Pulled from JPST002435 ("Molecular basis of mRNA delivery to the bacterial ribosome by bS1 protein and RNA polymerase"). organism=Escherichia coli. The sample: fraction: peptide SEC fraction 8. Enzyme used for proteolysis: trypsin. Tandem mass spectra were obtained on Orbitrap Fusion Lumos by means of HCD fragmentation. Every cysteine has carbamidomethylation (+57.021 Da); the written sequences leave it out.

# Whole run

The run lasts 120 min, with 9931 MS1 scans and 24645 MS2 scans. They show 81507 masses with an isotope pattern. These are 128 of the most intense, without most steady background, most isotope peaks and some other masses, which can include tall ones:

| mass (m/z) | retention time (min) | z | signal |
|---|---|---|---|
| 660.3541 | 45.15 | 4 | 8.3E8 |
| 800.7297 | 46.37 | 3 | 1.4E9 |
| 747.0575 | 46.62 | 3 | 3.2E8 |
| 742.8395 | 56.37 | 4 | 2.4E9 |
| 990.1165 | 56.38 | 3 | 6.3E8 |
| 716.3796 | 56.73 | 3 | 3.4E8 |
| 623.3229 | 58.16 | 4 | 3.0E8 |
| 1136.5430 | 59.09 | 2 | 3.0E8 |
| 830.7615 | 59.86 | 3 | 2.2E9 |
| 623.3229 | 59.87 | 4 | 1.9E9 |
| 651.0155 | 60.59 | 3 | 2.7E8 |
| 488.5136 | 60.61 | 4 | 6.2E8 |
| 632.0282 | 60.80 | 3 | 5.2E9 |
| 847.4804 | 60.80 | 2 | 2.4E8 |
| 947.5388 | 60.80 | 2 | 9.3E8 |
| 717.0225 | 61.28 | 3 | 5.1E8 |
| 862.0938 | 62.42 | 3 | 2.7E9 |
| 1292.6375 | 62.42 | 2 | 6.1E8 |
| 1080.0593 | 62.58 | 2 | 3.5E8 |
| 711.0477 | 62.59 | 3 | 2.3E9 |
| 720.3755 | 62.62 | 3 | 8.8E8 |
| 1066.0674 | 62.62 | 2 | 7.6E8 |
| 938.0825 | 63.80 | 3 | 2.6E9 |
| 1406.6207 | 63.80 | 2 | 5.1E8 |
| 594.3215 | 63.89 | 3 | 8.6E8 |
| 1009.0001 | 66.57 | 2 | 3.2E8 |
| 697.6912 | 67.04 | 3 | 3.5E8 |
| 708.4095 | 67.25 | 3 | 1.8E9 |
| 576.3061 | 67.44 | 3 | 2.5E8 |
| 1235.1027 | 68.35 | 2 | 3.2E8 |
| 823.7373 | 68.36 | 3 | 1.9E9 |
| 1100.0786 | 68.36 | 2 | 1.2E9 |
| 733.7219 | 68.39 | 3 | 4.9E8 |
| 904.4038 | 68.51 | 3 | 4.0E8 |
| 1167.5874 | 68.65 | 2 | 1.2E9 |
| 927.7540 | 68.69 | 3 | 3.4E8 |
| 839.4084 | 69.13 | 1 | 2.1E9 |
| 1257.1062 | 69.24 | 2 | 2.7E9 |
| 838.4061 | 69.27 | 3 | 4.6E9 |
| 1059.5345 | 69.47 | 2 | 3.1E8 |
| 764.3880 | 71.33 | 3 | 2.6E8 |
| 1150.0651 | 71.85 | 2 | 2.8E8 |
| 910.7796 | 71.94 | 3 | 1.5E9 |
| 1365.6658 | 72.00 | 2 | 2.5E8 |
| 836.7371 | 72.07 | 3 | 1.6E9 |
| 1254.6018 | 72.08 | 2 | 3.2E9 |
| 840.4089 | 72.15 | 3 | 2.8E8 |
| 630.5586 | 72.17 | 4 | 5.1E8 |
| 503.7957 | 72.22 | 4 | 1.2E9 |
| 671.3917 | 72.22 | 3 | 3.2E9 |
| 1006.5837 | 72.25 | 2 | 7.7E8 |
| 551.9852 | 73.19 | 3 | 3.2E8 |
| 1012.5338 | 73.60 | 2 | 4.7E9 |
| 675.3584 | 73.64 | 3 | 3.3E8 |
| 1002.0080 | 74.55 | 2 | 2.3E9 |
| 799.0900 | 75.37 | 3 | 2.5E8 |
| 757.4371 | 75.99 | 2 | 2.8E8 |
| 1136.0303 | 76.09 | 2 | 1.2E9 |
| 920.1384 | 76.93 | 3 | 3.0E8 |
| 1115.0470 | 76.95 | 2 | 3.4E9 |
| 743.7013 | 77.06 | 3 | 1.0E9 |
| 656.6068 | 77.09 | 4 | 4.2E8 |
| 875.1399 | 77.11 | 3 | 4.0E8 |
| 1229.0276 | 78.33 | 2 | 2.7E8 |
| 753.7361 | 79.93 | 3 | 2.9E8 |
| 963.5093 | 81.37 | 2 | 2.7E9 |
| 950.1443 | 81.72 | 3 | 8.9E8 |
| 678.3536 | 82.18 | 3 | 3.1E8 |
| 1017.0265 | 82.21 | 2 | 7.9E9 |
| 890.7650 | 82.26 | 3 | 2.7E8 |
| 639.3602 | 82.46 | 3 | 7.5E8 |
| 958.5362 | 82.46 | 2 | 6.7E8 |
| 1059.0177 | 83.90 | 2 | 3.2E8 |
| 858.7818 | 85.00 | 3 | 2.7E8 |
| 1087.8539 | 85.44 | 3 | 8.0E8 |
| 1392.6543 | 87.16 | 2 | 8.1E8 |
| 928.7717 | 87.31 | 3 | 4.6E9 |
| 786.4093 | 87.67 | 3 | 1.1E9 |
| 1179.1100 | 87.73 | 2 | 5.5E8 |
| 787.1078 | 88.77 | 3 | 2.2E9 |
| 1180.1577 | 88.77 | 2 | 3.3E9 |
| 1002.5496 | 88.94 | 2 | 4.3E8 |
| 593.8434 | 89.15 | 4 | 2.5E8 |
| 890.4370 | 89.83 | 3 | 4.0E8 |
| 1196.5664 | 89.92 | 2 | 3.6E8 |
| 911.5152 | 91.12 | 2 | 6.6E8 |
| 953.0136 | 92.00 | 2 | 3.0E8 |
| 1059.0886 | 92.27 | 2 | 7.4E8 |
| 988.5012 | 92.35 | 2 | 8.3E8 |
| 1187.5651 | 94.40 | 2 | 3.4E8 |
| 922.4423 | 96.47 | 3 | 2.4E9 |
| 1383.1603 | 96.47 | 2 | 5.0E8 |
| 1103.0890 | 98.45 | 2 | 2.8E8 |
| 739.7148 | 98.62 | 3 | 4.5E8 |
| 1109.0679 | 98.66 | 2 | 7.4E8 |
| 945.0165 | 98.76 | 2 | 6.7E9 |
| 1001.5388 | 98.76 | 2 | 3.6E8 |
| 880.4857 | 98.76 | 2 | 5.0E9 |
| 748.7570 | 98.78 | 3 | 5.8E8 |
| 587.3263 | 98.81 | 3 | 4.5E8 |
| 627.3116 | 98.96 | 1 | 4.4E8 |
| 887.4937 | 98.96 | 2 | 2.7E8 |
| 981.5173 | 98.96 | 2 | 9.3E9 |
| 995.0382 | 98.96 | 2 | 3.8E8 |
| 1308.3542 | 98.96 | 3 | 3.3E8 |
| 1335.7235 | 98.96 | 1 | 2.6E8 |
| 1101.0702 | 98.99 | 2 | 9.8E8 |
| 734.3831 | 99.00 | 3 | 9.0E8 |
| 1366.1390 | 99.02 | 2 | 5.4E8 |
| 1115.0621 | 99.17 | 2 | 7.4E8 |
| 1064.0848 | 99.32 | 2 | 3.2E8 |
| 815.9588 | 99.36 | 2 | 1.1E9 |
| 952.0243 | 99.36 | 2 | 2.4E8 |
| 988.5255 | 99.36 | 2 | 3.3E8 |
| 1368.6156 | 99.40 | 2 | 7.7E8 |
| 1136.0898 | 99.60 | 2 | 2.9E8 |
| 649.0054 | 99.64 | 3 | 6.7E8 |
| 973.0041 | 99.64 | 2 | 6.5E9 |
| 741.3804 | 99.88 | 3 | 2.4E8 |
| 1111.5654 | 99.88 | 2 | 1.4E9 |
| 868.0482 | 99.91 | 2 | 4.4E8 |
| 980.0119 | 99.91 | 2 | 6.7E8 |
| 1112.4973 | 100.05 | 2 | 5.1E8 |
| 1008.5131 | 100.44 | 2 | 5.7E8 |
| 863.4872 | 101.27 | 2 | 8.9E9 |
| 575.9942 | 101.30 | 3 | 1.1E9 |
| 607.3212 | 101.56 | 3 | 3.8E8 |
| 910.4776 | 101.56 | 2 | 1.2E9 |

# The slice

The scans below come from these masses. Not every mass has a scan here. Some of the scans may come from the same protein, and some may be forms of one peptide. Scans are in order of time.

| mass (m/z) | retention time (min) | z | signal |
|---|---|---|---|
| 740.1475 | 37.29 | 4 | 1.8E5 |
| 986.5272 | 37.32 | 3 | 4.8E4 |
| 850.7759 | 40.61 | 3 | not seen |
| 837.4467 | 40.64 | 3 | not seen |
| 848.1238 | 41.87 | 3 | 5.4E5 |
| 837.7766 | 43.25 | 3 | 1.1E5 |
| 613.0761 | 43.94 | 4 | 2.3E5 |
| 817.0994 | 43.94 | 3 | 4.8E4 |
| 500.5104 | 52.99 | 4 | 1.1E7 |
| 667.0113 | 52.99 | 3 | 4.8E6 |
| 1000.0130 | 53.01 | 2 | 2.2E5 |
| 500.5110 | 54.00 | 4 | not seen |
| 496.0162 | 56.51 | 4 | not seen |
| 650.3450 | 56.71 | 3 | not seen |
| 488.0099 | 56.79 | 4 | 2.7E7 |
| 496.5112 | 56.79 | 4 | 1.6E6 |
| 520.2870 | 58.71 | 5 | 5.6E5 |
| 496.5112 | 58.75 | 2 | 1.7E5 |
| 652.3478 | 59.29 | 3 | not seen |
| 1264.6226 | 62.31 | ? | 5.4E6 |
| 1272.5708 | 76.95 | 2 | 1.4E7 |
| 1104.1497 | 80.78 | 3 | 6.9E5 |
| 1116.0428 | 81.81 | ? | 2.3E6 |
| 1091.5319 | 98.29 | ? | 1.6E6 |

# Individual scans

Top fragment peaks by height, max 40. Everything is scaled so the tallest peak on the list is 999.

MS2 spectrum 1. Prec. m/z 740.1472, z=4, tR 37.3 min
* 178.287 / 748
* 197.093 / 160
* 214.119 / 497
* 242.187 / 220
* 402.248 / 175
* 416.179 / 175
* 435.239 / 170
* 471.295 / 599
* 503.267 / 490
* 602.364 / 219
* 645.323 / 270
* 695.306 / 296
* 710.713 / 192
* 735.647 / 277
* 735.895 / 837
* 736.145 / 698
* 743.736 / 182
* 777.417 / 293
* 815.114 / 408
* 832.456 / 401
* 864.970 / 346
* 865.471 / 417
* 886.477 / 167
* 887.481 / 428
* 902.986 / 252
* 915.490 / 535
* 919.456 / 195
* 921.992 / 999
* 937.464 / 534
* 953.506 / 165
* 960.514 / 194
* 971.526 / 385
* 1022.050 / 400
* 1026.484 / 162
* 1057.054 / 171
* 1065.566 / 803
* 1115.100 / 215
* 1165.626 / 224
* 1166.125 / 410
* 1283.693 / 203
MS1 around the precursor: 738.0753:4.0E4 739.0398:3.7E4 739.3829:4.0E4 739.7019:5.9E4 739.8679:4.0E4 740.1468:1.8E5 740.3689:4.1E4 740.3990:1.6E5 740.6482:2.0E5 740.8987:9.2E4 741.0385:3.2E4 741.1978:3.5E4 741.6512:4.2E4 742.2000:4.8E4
Proposed peptides: {"VNSDVLTVSTVNSQDQVTQKPLRDSVK": "probable"}
Source protein: DNA-binding protein Fis (fis, P0A6R5)
Ion assignments: b2-NH3 at 197.09; b2 at 214.12; b4 at 416.18; y19+++ at 710.71; parent-H2O++++ at 735.65; parent-NH3++++ at 735.90; parent-NH3++++ M+1 at 736.15; y20+++ at 743.74; y21+++ at 777.42; y22+++ at 815.11; y15++ at 864.97; y15++ M+1 at 865.47; y24+++ at 886.48; a9 at 887.48; b9 at 915.49; y16++ at 921.99; y26+++ at 953.51; y17++ at 971.53; y18++ at 1022.05; y19-NH3++ at 1057.05; y19++ at 1065.57; y20++ at 1115.10; y21++ at 1165.63; y21++ M+1 at 1166.13

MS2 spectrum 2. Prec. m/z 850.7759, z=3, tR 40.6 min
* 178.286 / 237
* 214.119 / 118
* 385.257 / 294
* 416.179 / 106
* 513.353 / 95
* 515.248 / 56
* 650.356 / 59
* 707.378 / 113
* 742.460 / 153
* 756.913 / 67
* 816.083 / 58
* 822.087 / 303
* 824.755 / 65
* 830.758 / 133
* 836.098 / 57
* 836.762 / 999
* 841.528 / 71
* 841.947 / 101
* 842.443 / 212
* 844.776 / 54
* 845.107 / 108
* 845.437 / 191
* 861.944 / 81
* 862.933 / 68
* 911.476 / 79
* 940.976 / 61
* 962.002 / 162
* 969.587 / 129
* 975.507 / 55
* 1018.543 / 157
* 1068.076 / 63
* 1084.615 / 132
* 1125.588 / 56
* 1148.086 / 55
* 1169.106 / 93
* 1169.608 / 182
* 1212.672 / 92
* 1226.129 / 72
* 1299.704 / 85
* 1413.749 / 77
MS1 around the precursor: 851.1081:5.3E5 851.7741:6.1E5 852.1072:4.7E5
Proposed peptides: no reliable match

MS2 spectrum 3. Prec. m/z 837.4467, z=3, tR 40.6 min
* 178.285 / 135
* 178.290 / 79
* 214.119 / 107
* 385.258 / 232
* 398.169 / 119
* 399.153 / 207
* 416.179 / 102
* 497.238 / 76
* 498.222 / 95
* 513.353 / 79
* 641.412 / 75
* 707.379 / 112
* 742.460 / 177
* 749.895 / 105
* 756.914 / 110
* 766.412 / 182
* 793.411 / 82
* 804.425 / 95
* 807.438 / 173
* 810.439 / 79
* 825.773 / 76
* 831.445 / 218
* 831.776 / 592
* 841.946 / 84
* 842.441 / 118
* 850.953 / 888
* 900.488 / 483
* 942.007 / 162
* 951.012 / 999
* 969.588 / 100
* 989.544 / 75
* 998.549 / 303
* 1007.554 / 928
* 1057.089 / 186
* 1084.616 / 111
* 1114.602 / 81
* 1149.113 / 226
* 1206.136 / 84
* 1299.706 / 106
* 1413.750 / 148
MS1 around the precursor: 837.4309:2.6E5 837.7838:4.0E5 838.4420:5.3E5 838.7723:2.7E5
Proposed peptides: {"VNS(-18.01)DVLTVSTVNSQDQVTQKPLR": "possible", "VNSDVLT(-18.01)VSTVNSQDQVTQKPLR": "unlikely", "VNSD(-18.01)VLTVSTVNSQDQVTQKPLR": "unlikely"}
Source protein: DNA-binding protein Fis (fis, P0A6R5)
Ion assignments under the best match: b2 at 214.12; y3 at 385.26; b4 at 398.17; b5 at 497.24; y4 at 513.35; y5 at 641.41; y12++ at 707.38; y6 at 742.46; y13++ at 756.91; y21+++ at 766.41; b8-NH3 at 793.41; y22+++ at 804.43; y14++ at 807.44; b8 at 810.44; parent-H2O+++ at 831.45; parent-NH3+++ at 831.78; y15-H2O++ at 841.95; y15-NH3++ at 842.44; y15++ at 850.95; y16++ at 900.49; y17-H2O++ at 942.01; y17++ at 951.01; y8 at 969.59; y18-H2O++ at 998.55; y18++ at 1007.55; y19++ at 1057.09; y9 at 1084.62; y20++ at 1114.60; y21++ at 1149.11; y22++ at 1206.14; y11 at 1299.71; y12 at 1413.75

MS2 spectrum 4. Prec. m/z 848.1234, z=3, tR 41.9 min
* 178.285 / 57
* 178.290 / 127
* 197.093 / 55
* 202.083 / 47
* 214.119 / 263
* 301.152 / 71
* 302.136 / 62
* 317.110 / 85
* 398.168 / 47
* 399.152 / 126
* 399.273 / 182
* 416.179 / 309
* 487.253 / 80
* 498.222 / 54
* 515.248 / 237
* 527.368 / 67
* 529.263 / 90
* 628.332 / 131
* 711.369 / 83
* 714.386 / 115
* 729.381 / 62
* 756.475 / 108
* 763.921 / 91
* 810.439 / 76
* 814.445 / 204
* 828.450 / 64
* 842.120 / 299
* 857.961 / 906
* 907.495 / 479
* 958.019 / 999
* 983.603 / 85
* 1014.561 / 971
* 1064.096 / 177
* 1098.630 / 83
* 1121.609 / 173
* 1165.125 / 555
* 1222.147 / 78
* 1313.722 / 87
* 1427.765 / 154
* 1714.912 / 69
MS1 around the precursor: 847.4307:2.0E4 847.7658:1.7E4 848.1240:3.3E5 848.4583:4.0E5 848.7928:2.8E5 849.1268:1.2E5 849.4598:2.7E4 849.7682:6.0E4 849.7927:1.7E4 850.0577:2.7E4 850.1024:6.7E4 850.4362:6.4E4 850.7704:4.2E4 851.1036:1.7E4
Compared with scan 1, this peptide measures about 415.21 Da lighter. Shared peaks include that scan's b2 and b4. Shifted by that mass, divided by the ion's charge: scan 1's y16++ to 714.39 (y12++ here), y17++ to 763.92 (y13++ here), y18++ to 814.45 (y14++ here), y19++ to 857.96 (y15++ here), y20++ to 907.50 (y16++ here).
Proposed peptides: {"VNSDVLTVSTVNSQDQVTQKPLR(+14.02)": "probable"}
Source protein: DNA-binding protein Fis (fis, P0A6R5)
Ion assignments: b2-NH3 at 197.09; internal NS at 202.08; b2 at 214.12; b3 at 301.15; internal SDV at 302.14; internal NSD at 317.11; b4-H2O at 398.17; b4-NH3 at 399.15; y3 at 399.27; b4 at 416.18; a5 at 487.25; b5-NH3 at 498.22; b5 at 515.25; y4 at 527.37; b6 at 628.33; b7-H2O at 711.37; y12++ at 714.39; b7 at 729.38; y6 at 756.48; y13++ at 763.92; b8-H2O at 810.44; y14++ at 814.45; b8 at 828.45; parent-H2O+++ at 842.12; y15++ at 857.96; y16++ at 907.50; y17++ at 958.02; y8 at 983.60; y18++ at 1014.56; y19++ at 1064.10; y9 at 1098.63; y20++ at 1121.61; y21++ at 1165.13; y22++ at 1222.15; y11 at 1313.72; y12 at 1427.77; y15 at 1714.91

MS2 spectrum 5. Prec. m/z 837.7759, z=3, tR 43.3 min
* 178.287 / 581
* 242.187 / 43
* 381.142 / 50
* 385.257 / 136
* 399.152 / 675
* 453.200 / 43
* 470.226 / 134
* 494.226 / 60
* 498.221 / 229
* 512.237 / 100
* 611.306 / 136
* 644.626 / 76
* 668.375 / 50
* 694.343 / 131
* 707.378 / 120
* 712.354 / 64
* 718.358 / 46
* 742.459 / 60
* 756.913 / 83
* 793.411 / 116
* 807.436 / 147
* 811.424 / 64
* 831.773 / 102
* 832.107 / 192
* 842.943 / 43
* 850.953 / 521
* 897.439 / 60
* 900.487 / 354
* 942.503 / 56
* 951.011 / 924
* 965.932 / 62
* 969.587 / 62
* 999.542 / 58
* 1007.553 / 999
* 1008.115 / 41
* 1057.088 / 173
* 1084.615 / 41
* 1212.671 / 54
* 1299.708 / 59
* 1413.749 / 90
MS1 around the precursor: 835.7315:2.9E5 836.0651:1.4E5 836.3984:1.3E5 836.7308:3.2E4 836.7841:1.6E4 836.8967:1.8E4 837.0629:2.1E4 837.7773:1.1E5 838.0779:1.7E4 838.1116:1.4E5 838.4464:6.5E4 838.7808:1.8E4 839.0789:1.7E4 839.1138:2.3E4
Proposed peptides: {"VN(-17.03)SDVLTVSTVNSQDQVTQKPLR": "likely"}
Source protein: DNA-binding protein Fis (fis, P0A6R5), if the peptide is right
Ion assignments: b4-H2O at 381.14; y3 at 385.26; b4 at 399.15; a5 at 470.23; b5 at 498.22; b6 at 611.31; b7-H2O at 694.34; y12++ at 707.38; b7 at 712.35; y6 at 742.46; y13++ at 756.91; b8-H2O at 793.41; y14++ at 807.44; b8 at 811.42; parent-H2O+++ at 831.77; parent-NH3+++ at 832.11; y15++ at 850.95; y16++ at 900.49; y17-NH3++ at 942.50; y17++ at 951.01; y8 at 969.59; y18++ at 1007.55; y19++ at 1057.09; y9 at 1084.62; y10 at 1212.67; y11 at 1299.71; y12 at 1413.75

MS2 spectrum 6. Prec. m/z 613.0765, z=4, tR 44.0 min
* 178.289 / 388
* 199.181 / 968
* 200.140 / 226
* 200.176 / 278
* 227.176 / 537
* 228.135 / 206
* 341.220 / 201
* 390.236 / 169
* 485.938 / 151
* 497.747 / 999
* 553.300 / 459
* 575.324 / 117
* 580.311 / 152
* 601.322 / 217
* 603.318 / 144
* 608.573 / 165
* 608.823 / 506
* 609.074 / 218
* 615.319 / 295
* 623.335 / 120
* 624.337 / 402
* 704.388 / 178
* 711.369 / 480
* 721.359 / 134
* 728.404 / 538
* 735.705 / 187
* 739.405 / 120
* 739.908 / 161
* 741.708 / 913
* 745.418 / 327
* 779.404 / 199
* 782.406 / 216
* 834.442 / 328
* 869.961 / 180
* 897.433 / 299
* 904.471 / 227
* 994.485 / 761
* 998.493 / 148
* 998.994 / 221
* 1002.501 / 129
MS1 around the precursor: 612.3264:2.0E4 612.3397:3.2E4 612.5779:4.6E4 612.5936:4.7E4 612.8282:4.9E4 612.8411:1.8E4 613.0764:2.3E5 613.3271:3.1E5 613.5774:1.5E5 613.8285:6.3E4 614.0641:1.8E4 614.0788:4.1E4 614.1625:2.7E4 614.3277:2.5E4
Proposed peptides: {"IINITSVHEHTPLPDASAYTAAK": "confident"}
Source protein: Uncharacterized oxidoreductase YohF (yohF, P33368)
Ion assignments: a2 at 199.18; y2-H2O at 200.14; b2 at 227.18; internal IN at 228.14; b3 at 341.22; y4 at 390.24; b13+++ at 485.94; y10++ at 497.75; y5 at 553.30; b16+++ at 580.31; parent-H2O++++ at 608.57; parent-NH3++++ at 608.82; parent-NH3++++ M+1 at 609.07; b11++ at 623.34; y6 at 624.34; y7 at 711.37; b13++ at 728.40; y21+++ at 741.71; y22+++ at 779.40; y8 at 782.41; b15++ at 834.44; b16++ at 869.96; y9 at 897.43; b17-H2O++ at 904.47; y10 at 994.49; y19++ at 998.49; y19++ M+1 at 998.99

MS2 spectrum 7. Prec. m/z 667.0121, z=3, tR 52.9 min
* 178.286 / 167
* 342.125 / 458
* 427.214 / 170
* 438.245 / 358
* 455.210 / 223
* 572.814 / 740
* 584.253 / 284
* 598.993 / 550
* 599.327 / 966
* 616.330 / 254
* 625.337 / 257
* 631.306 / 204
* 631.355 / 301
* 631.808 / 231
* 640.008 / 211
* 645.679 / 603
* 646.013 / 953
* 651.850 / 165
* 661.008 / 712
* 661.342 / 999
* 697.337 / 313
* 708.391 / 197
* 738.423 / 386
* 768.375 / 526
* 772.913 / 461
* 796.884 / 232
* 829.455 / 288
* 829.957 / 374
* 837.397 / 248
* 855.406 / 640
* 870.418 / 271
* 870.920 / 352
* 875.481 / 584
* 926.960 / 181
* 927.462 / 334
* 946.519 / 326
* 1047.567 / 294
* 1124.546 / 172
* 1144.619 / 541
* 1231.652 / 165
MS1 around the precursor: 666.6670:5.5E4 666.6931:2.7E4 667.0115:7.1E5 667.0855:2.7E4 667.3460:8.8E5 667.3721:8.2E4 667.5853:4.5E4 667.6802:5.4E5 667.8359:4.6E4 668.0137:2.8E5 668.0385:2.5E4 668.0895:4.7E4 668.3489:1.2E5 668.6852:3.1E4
Proposed peptides: {"M(+15.99)GHIELASPTAHIW(+31.99)FLK": "probable", "MGH(+15.99)IELASPTAHIW(+31.99)FLK": "unlikely"}
Source protein: DNA-directed RNA polymerase subunit beta' (rpoC, P0A8T8)
Ion assignments under the best match: b3 at 342.13; a4 at 427.21; y6++ at 438.25; b4 at 455.21; y9++ at 572.81; b5 at 584.25; y15+++ at 598.99; y15+++ M+1 at 599.33; y10++ at 616.33; y4 at 625.34; b12++ at 631.31; b12++ M+1 at 631.81; parent-CH4SO+++ at 645.68; parent-CH4SO+++ M+1 at 646.01; y11++ at 651.85; parent-H2O+++ at 661.01; parent-NH3+++ at 661.34; b6 at 697.34; y12++ at 708.39; y5 at 738.42; b7 at 768.38; y13++ at 772.91; b14++ at 796.88; y14++ at 829.46; y14++ M+1 at 829.96; b8-H2O at 837.40; b8 at 855.41; b15++ at 870.42; b15++ M+1 at 870.92; y6 at 875.48; b16++ at 926.96; b16++ M+1 at 927.46; y7 at 946.52; y8 at 1047.57; b11 at 1124.55; y9 at 1144.62; y10 at 1231.65

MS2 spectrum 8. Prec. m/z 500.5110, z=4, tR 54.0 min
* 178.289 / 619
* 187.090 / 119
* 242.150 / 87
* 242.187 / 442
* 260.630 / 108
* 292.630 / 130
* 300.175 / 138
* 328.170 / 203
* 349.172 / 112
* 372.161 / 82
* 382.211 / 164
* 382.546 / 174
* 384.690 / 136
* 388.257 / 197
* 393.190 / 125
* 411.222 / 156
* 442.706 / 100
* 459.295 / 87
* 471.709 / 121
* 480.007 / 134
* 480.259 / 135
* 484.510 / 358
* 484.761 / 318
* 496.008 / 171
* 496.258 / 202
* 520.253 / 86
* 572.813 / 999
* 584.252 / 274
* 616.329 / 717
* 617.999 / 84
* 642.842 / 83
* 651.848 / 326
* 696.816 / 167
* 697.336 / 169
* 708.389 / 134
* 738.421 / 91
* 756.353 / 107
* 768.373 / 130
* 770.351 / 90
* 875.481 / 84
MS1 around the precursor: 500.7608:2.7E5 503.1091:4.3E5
Proposed peptides: {"M(+15.99)GHIELASPTAHIW(+31.99)FLK": "unlikely"}
Source protein: DNA-directed RNA polymerase subunit beta' (rpoC, P0A8T8), if the peptide is right
Ion assignments: y2-H2O at 242.19; b5++ at 292.63; b6++ at 349.17; y9+++ at 382.21; y9+++ M+1 at 382.55; b7++ at 384.69; y10+++ at 411.22; parent-CH4SO++++ at 484.51; parent-CH4SO++++ M+1 at 484.76; parent-H2O++++ at 496.01; parent-NH3++++ at 496.26; b5-CH4SO at 520.25; y9++ at 572.81; b5 at 584.25; y10++ at 616.33; y16+++ at 618.00; y11-H2O++ at 642.84; y11++ at 651.85; b6 at 697.34; y12++ at 708.39; y5 at 738.42; b7 at 768.37; y6 at 875.48

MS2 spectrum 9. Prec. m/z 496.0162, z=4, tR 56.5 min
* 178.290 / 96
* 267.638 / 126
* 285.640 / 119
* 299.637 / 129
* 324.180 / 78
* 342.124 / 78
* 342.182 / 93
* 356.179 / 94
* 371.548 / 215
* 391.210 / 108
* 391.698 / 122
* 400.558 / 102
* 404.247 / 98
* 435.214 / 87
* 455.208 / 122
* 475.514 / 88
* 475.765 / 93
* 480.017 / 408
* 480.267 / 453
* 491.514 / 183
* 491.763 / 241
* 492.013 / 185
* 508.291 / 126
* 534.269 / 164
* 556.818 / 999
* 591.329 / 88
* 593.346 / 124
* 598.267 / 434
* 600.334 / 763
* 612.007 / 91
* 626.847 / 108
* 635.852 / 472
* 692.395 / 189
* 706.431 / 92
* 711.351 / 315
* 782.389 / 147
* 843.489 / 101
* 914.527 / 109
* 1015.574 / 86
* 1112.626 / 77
Proposed peptides: {"M(+15.99)GHIE(+14.02)LASPTAHIWFLK": "probable"}
Source protein: DNA-directed RNA polymerase subunit beta' (rpoC, P0A8T8)
Ion assignments: b5++ at 299.64; b3 at 342.12; b6++ at 356.18; y9+++ at 371.55; b4-CH4SO at 391.21; b7++ at 391.70; y10+++ at 400.56; b8++ at 435.21; b4 at 455.21; parent-CH4SO++++ at 480.02; parent-CH4SO++++ M+1 at 480.27; parent-H2O++++ at 491.51; parent-NH3++++ at 491.76; parent-NH3++++ M+1 at 492.01; y8++ at 508.29; b10++ at 534.27; y9++ at 556.82; y10-H2O++ at 591.33; y4 at 593.35; b5 at 598.27; y10++ at 600.33; y16+++ at 612.01; y11-H2O++ at 626.85; y11++ at 635.85; y12++ at 692.40; y5 at 706.43; b6 at 711.35; b7 at 782.39; y6 at 843.49; y7 at 914.53; y8 at 1015.57; y9 at 1112.63

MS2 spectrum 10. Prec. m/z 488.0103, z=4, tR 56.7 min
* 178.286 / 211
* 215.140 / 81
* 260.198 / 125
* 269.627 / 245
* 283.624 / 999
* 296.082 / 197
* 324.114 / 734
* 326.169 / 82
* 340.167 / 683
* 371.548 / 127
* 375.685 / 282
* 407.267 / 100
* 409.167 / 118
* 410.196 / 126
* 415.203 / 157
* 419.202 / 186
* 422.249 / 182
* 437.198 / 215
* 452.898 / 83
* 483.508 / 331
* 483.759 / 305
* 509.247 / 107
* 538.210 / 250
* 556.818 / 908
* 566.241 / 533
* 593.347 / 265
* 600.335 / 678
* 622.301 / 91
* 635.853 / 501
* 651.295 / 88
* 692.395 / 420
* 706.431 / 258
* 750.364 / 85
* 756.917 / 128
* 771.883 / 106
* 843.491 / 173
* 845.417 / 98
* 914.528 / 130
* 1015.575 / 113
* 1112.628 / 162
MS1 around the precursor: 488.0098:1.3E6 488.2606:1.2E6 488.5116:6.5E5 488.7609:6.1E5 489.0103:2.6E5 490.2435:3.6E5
Proposed peptides: none found

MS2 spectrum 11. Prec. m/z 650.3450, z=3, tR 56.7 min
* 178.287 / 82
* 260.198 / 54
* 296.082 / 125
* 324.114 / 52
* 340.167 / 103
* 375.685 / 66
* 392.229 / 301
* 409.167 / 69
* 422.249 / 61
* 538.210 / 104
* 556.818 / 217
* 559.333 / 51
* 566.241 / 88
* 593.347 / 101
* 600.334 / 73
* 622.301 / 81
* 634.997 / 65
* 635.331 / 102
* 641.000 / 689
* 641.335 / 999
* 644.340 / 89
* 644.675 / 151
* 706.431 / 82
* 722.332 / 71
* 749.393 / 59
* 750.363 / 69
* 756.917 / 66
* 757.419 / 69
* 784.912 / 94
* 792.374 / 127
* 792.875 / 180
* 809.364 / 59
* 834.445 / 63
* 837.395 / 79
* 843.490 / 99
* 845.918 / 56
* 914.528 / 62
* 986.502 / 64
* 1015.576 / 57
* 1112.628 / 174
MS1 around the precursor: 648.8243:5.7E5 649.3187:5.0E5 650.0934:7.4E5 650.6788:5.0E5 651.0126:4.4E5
Proposed peptides: {"M(+15.99)GHIE(-18.01)LASPTAHIWFLK": "possible"}
Source protein: DNA-directed RNA polymerase subunit beta' (rpoC, P0A8T8), if the peptide is right
Ion assignments: y2 at 260.20; b3-H2O at 324.11; b6++ at 340.17; b7++ at 375.69; y6++ at 422.25; y9++ at 556.82; b5 at 566.24; y4 at 593.35; y10++ at 600.33; b12++ at 622.30; parent-H2O+++ at 644.34; parent-NH3+++ at 644.68; y5 at 706.43; b7 at 750.36; b8 at 837.40; y6 at 843.49; y7 at 914.53; y8 at 1015.58; y9 at 1112.63

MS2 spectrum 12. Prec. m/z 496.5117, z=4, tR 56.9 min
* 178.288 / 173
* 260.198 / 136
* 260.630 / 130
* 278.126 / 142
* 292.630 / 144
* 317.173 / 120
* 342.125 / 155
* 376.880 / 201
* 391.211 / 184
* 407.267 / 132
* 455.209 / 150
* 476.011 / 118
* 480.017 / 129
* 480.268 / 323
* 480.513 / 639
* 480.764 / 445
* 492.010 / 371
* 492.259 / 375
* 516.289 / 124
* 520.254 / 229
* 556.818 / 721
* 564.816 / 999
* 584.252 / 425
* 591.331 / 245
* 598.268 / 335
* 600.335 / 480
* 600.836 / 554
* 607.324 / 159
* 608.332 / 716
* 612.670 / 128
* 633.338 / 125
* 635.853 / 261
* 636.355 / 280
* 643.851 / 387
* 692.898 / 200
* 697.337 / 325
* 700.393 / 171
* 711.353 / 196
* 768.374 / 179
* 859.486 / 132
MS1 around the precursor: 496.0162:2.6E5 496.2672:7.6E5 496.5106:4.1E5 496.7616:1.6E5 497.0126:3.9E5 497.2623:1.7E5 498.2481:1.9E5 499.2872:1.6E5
Compared with scan 9, the neutral mass is about 1.98 Da heavier. The peaks in common include that scan's b3 and b4. Shifted by that mass, divided by the ion's charge: that scan's y16+++ to 612.67.
Proposed peptides: {"M(+15.99)GHIELASPTAHIW(+15.99)FLK": "possible", "M(+15.99)GHIELASPTAH(+15.99)IWFLK": "unlikely"}
Source protein: DNA-directed RNA polymerase subunit beta' (rpoC, P0A8T8), if the peptide is right
Ion assignments under the best match: y2 at 260.20; b3-CH4SO at 278.13; b5++ at 292.63; b3 at 342.13; y9+++ at 376.88; b4-CH4SO at 391.21; y3 at 407.27; b4 at 455.21; parent-CH4SO++++ at 480.51; parent-CH4SO++++ M+1 at 480.76; parent-H2O++++ at 492.01; parent-NH3++++ at 492.26; y8++ at 516.29; b5-CH4SO at 520.25; y9++ at 564.82; b5 at 584.25; y4-H2O at 591.33; y10++ at 608.33; y16+++ at 612.67; b6-CH4SO at 633.34; y11++ at 643.85; b6 at 697.34; y12++ at 700.39; b7 at 768.37; y6 at 859.49

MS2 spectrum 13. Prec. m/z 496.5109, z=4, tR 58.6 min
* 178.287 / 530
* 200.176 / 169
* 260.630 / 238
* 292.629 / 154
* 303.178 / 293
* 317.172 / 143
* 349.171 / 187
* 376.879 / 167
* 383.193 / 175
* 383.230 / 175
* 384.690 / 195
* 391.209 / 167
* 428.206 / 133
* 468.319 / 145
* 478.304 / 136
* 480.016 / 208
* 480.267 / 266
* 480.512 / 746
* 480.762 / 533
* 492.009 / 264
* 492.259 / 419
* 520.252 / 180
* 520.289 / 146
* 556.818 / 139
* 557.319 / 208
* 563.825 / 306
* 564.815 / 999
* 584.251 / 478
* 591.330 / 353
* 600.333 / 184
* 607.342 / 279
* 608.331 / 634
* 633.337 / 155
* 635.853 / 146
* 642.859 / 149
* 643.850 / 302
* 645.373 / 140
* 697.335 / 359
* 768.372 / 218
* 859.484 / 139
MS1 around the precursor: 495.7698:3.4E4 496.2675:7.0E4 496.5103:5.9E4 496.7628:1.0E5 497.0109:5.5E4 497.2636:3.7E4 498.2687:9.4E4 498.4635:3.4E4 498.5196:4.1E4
Proposed peptides: {"M(+15.99)GHIELASPTAHIW(+15.99)FLK": "unlikely", "M(+15.99)GHIELASPTAH(+15.99)IWFLK": "unlikely"}
Source protein: DNA-directed RNA polymerase subunit beta' (rpoC, P0A8T8), if the peptide is right
Ion assignments under the best match: b5++ at 292.63; b6++ at 349.17; y9+++ at 376.88; b7++ at 384.69; b4-CH4SO at 391.21; b8++ at 428.21; parent-CH4SO++++ at 480.51; parent-CH4SO++++ M+1 at 480.76; parent-H2O++++ at 492.01; parent-NH3++++ at 492.26; b5-CH4SO at 520.25; internal PTAHI at 520.29; y9++ at 564.82; b5 at 584.25; y4-H2O at 591.33; y10++ at 608.33; b6-CH4SO at 633.34; y11++ at 643.85; b6 at 697.34; b7 at 768.37; y6 at 859.48

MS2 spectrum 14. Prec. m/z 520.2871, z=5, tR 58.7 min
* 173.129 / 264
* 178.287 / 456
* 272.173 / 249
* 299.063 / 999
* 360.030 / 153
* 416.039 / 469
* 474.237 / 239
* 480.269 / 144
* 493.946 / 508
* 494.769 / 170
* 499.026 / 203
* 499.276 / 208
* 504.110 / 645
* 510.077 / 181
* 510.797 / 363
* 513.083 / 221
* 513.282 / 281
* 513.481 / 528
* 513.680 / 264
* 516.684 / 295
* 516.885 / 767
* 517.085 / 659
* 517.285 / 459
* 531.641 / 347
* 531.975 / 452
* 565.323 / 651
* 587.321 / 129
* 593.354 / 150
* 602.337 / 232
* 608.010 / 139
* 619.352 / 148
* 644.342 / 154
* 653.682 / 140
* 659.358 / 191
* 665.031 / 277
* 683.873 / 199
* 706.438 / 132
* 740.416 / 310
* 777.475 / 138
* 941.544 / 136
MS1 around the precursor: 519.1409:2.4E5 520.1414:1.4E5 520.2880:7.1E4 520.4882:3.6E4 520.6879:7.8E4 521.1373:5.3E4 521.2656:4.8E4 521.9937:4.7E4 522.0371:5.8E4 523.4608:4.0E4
Proposed peptides: {"QYLSIGNQTILEHSVHALLAHPR": "confident"}
Source protein: 2-C-methyl-D-erythritol 4-phosphate cytidylyltransferase (ispD, Q46893)
Ion assignments: y2 at 272.17; b4-H2O at 474.24; y4 at 480.27; y13+++ at 493.95; parent-H2O^5 at 516.68; parent-NH3^5 at 516.89; parent-NH3^5 M+1 at 517.09; parent-NH3^5 M+2 at 517.29; y14+++ at 531.64; y14+++ M+1 at 531.98; y15+++ at 565.32; b5-H2O at 587.32; y5 at 593.35; y16+++ at 608.01; y11++ at 619.35; b6-H2O at 644.34; y18+++ at 665.03; y12++ at 683.87; y6 at 706.44; y13++ at 740.42; y7 at 777.48

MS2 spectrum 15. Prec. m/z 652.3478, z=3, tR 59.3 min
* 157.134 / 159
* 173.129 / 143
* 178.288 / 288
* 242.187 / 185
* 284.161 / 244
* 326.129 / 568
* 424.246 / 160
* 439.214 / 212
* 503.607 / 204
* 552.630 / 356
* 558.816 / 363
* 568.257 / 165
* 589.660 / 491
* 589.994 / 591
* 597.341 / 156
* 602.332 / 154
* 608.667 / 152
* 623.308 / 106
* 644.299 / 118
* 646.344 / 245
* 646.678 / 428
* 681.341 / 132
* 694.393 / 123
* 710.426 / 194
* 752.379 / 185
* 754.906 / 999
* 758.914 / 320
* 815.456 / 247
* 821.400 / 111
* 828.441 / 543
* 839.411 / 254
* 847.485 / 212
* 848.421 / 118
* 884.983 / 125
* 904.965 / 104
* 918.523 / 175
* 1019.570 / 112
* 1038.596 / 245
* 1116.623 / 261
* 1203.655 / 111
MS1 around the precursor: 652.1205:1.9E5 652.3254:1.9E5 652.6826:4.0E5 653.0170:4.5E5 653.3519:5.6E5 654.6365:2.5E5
Proposed peptides: {"MGHIELASPTAHIW(+3.99)FLK": "probable"}
Source protein: DNA-directed RNA polymerase subunit beta' (rpoC, P0A8T8)
Ion assignments: y2-H2O at 242.19; b3 at 326.13; y6++ at 424.25; b4 at 439.21; y9++ at 558.82; b5 at 568.26; y15+++ at 589.66; y15+++ M+1 at 589.99; y4 at 597.34; y10++ at 602.33; y16+++ at 608.67; b12++ at 623.31; parent-H2O+++ at 646.34; parent-NH3+++ at 646.68; b6 at 681.34; y12++ at 694.39; y5 at 710.43; b7 at 752.38; y13++ at 758.91; y14++ at 815.46; b8-H2O at 821.40; b8 at 839.41; y6 at 847.49; b15++ at 848.42; b16++ at 904.97; y7 at 918.52; y8 at 1019.57; y9 at 1116.62; y10 at 1203.66

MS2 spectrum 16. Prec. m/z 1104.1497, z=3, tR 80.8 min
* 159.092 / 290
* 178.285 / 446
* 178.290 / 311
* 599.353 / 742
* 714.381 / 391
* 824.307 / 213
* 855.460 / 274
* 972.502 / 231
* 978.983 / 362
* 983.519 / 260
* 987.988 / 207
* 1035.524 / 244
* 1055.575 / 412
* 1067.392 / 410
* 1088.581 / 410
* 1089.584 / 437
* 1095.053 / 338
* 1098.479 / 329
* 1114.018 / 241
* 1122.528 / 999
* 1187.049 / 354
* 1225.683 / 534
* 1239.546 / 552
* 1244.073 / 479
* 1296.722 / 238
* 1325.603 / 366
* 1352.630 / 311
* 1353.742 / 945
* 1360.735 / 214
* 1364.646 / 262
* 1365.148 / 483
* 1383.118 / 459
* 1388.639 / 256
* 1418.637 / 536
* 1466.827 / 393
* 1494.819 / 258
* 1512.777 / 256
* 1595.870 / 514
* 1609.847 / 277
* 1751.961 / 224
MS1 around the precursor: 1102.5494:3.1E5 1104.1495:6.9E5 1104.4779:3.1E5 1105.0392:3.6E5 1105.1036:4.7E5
Proposed peptides: {"AGWCADYNEPTSFLNTMLSNSSMNTAHYK": "probable"}
Source protein: Periplasmic oligopeptide-binding protein OppA (oppA, P23843)
Ion assignments: W immonium at 159.09; b7 at 824.31; b9 at 1067.39; parent-NH3+++ at 1098.48; y20-NH3++ at 1114.02; y20++ at 1122.53; y21++ at 1187.05; y11 at 1239.55; y22++ at 1244.07; y23++ at 1325.60; y12 at 1352.63; y24++ at 1383.12; y25++ at 1418.64

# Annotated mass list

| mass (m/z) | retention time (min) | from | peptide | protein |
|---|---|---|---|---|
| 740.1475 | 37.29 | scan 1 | VNSDVLTVSTVNSQDQVTQKPLRDSVK | fis |
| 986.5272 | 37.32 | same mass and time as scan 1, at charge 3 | VNSDVLTVSTVNSQDQVTQKPLRDSVK | fis |
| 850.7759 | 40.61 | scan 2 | unassigned | - |
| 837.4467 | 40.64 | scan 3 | VNS(-18.01)DVLTVSTVNSQDQVTQKPLR (site uncertain) | fis |
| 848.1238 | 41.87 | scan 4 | VNSDVLTVSTVNSQDQVTQKPLR(+14.02) | fis |
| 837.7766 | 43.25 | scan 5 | VN(-17.03)SDVLTVSTVNSQDQVTQKPLR (uncertain) | fis, if the peptide is right |
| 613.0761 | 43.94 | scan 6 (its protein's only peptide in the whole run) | IINITSVHEHTPLPDASAYTAAK | yohF (rests on one peptide) |
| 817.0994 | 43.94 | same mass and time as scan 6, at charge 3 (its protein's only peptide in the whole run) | IINITSVHEHTPLPDASAYTAAK | yohF (rests on one peptide) |
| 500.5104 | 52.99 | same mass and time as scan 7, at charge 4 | M(+15.99)GHIELASPTAHIW(+31.99)FLK (site uncertain) | rpoC |
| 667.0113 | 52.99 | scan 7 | M(+15.99)GHIELASPTAHIW(+31.99)FLK (site uncertain) | rpoC |
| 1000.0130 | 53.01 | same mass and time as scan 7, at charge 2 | M(+15.99)GHIELASPTAHIW(+31.99)FLK (site uncertain) | rpoC |
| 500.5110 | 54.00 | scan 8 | M(+15.99)GHIELASPTAHIW(+31.99)FLK (only a guess) | rpoC, if the peptide is right |
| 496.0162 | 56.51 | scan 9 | M(+15.99)GHIE(+14.02)LASPTAHIWFLK | rpoC |
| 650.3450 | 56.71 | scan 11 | M(+15.99)GHIE(-18.01)LASPTAHIWFLK (only a guess) | rpoC, if the peptide is right |
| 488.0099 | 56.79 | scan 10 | unassigned | - |
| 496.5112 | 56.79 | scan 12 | M(+15.99)GHIELASPTAHIW(+15.99)FLK (uncertain) | rpoC, if the peptide is right |
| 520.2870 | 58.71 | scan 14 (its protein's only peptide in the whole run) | QYLSIGNQTILEHSVHALLAHPR | ispD (rests on one peptide) |
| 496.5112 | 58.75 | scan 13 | M(+15.99)GHIELASPTAHIW(+15.99)FLK (only a guess) | rpoC, if the peptide is right |
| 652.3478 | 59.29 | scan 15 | MGHIELASPTAHIW(+3.99)FLK | rpoC |
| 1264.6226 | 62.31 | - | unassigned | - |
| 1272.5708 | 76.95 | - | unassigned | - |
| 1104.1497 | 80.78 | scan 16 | AGWCADYNEPTSFLNTMLSNSSMNTAHYK | oppA |
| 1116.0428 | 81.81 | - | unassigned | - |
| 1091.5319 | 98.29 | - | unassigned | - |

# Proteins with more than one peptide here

- Scans 1, 3 and 4: 2 peptides of DNA-binding protein Fis (fis, P0A6R5). These scans cover residues 6-32 of its 98 residues. Scan 5 may belong here too.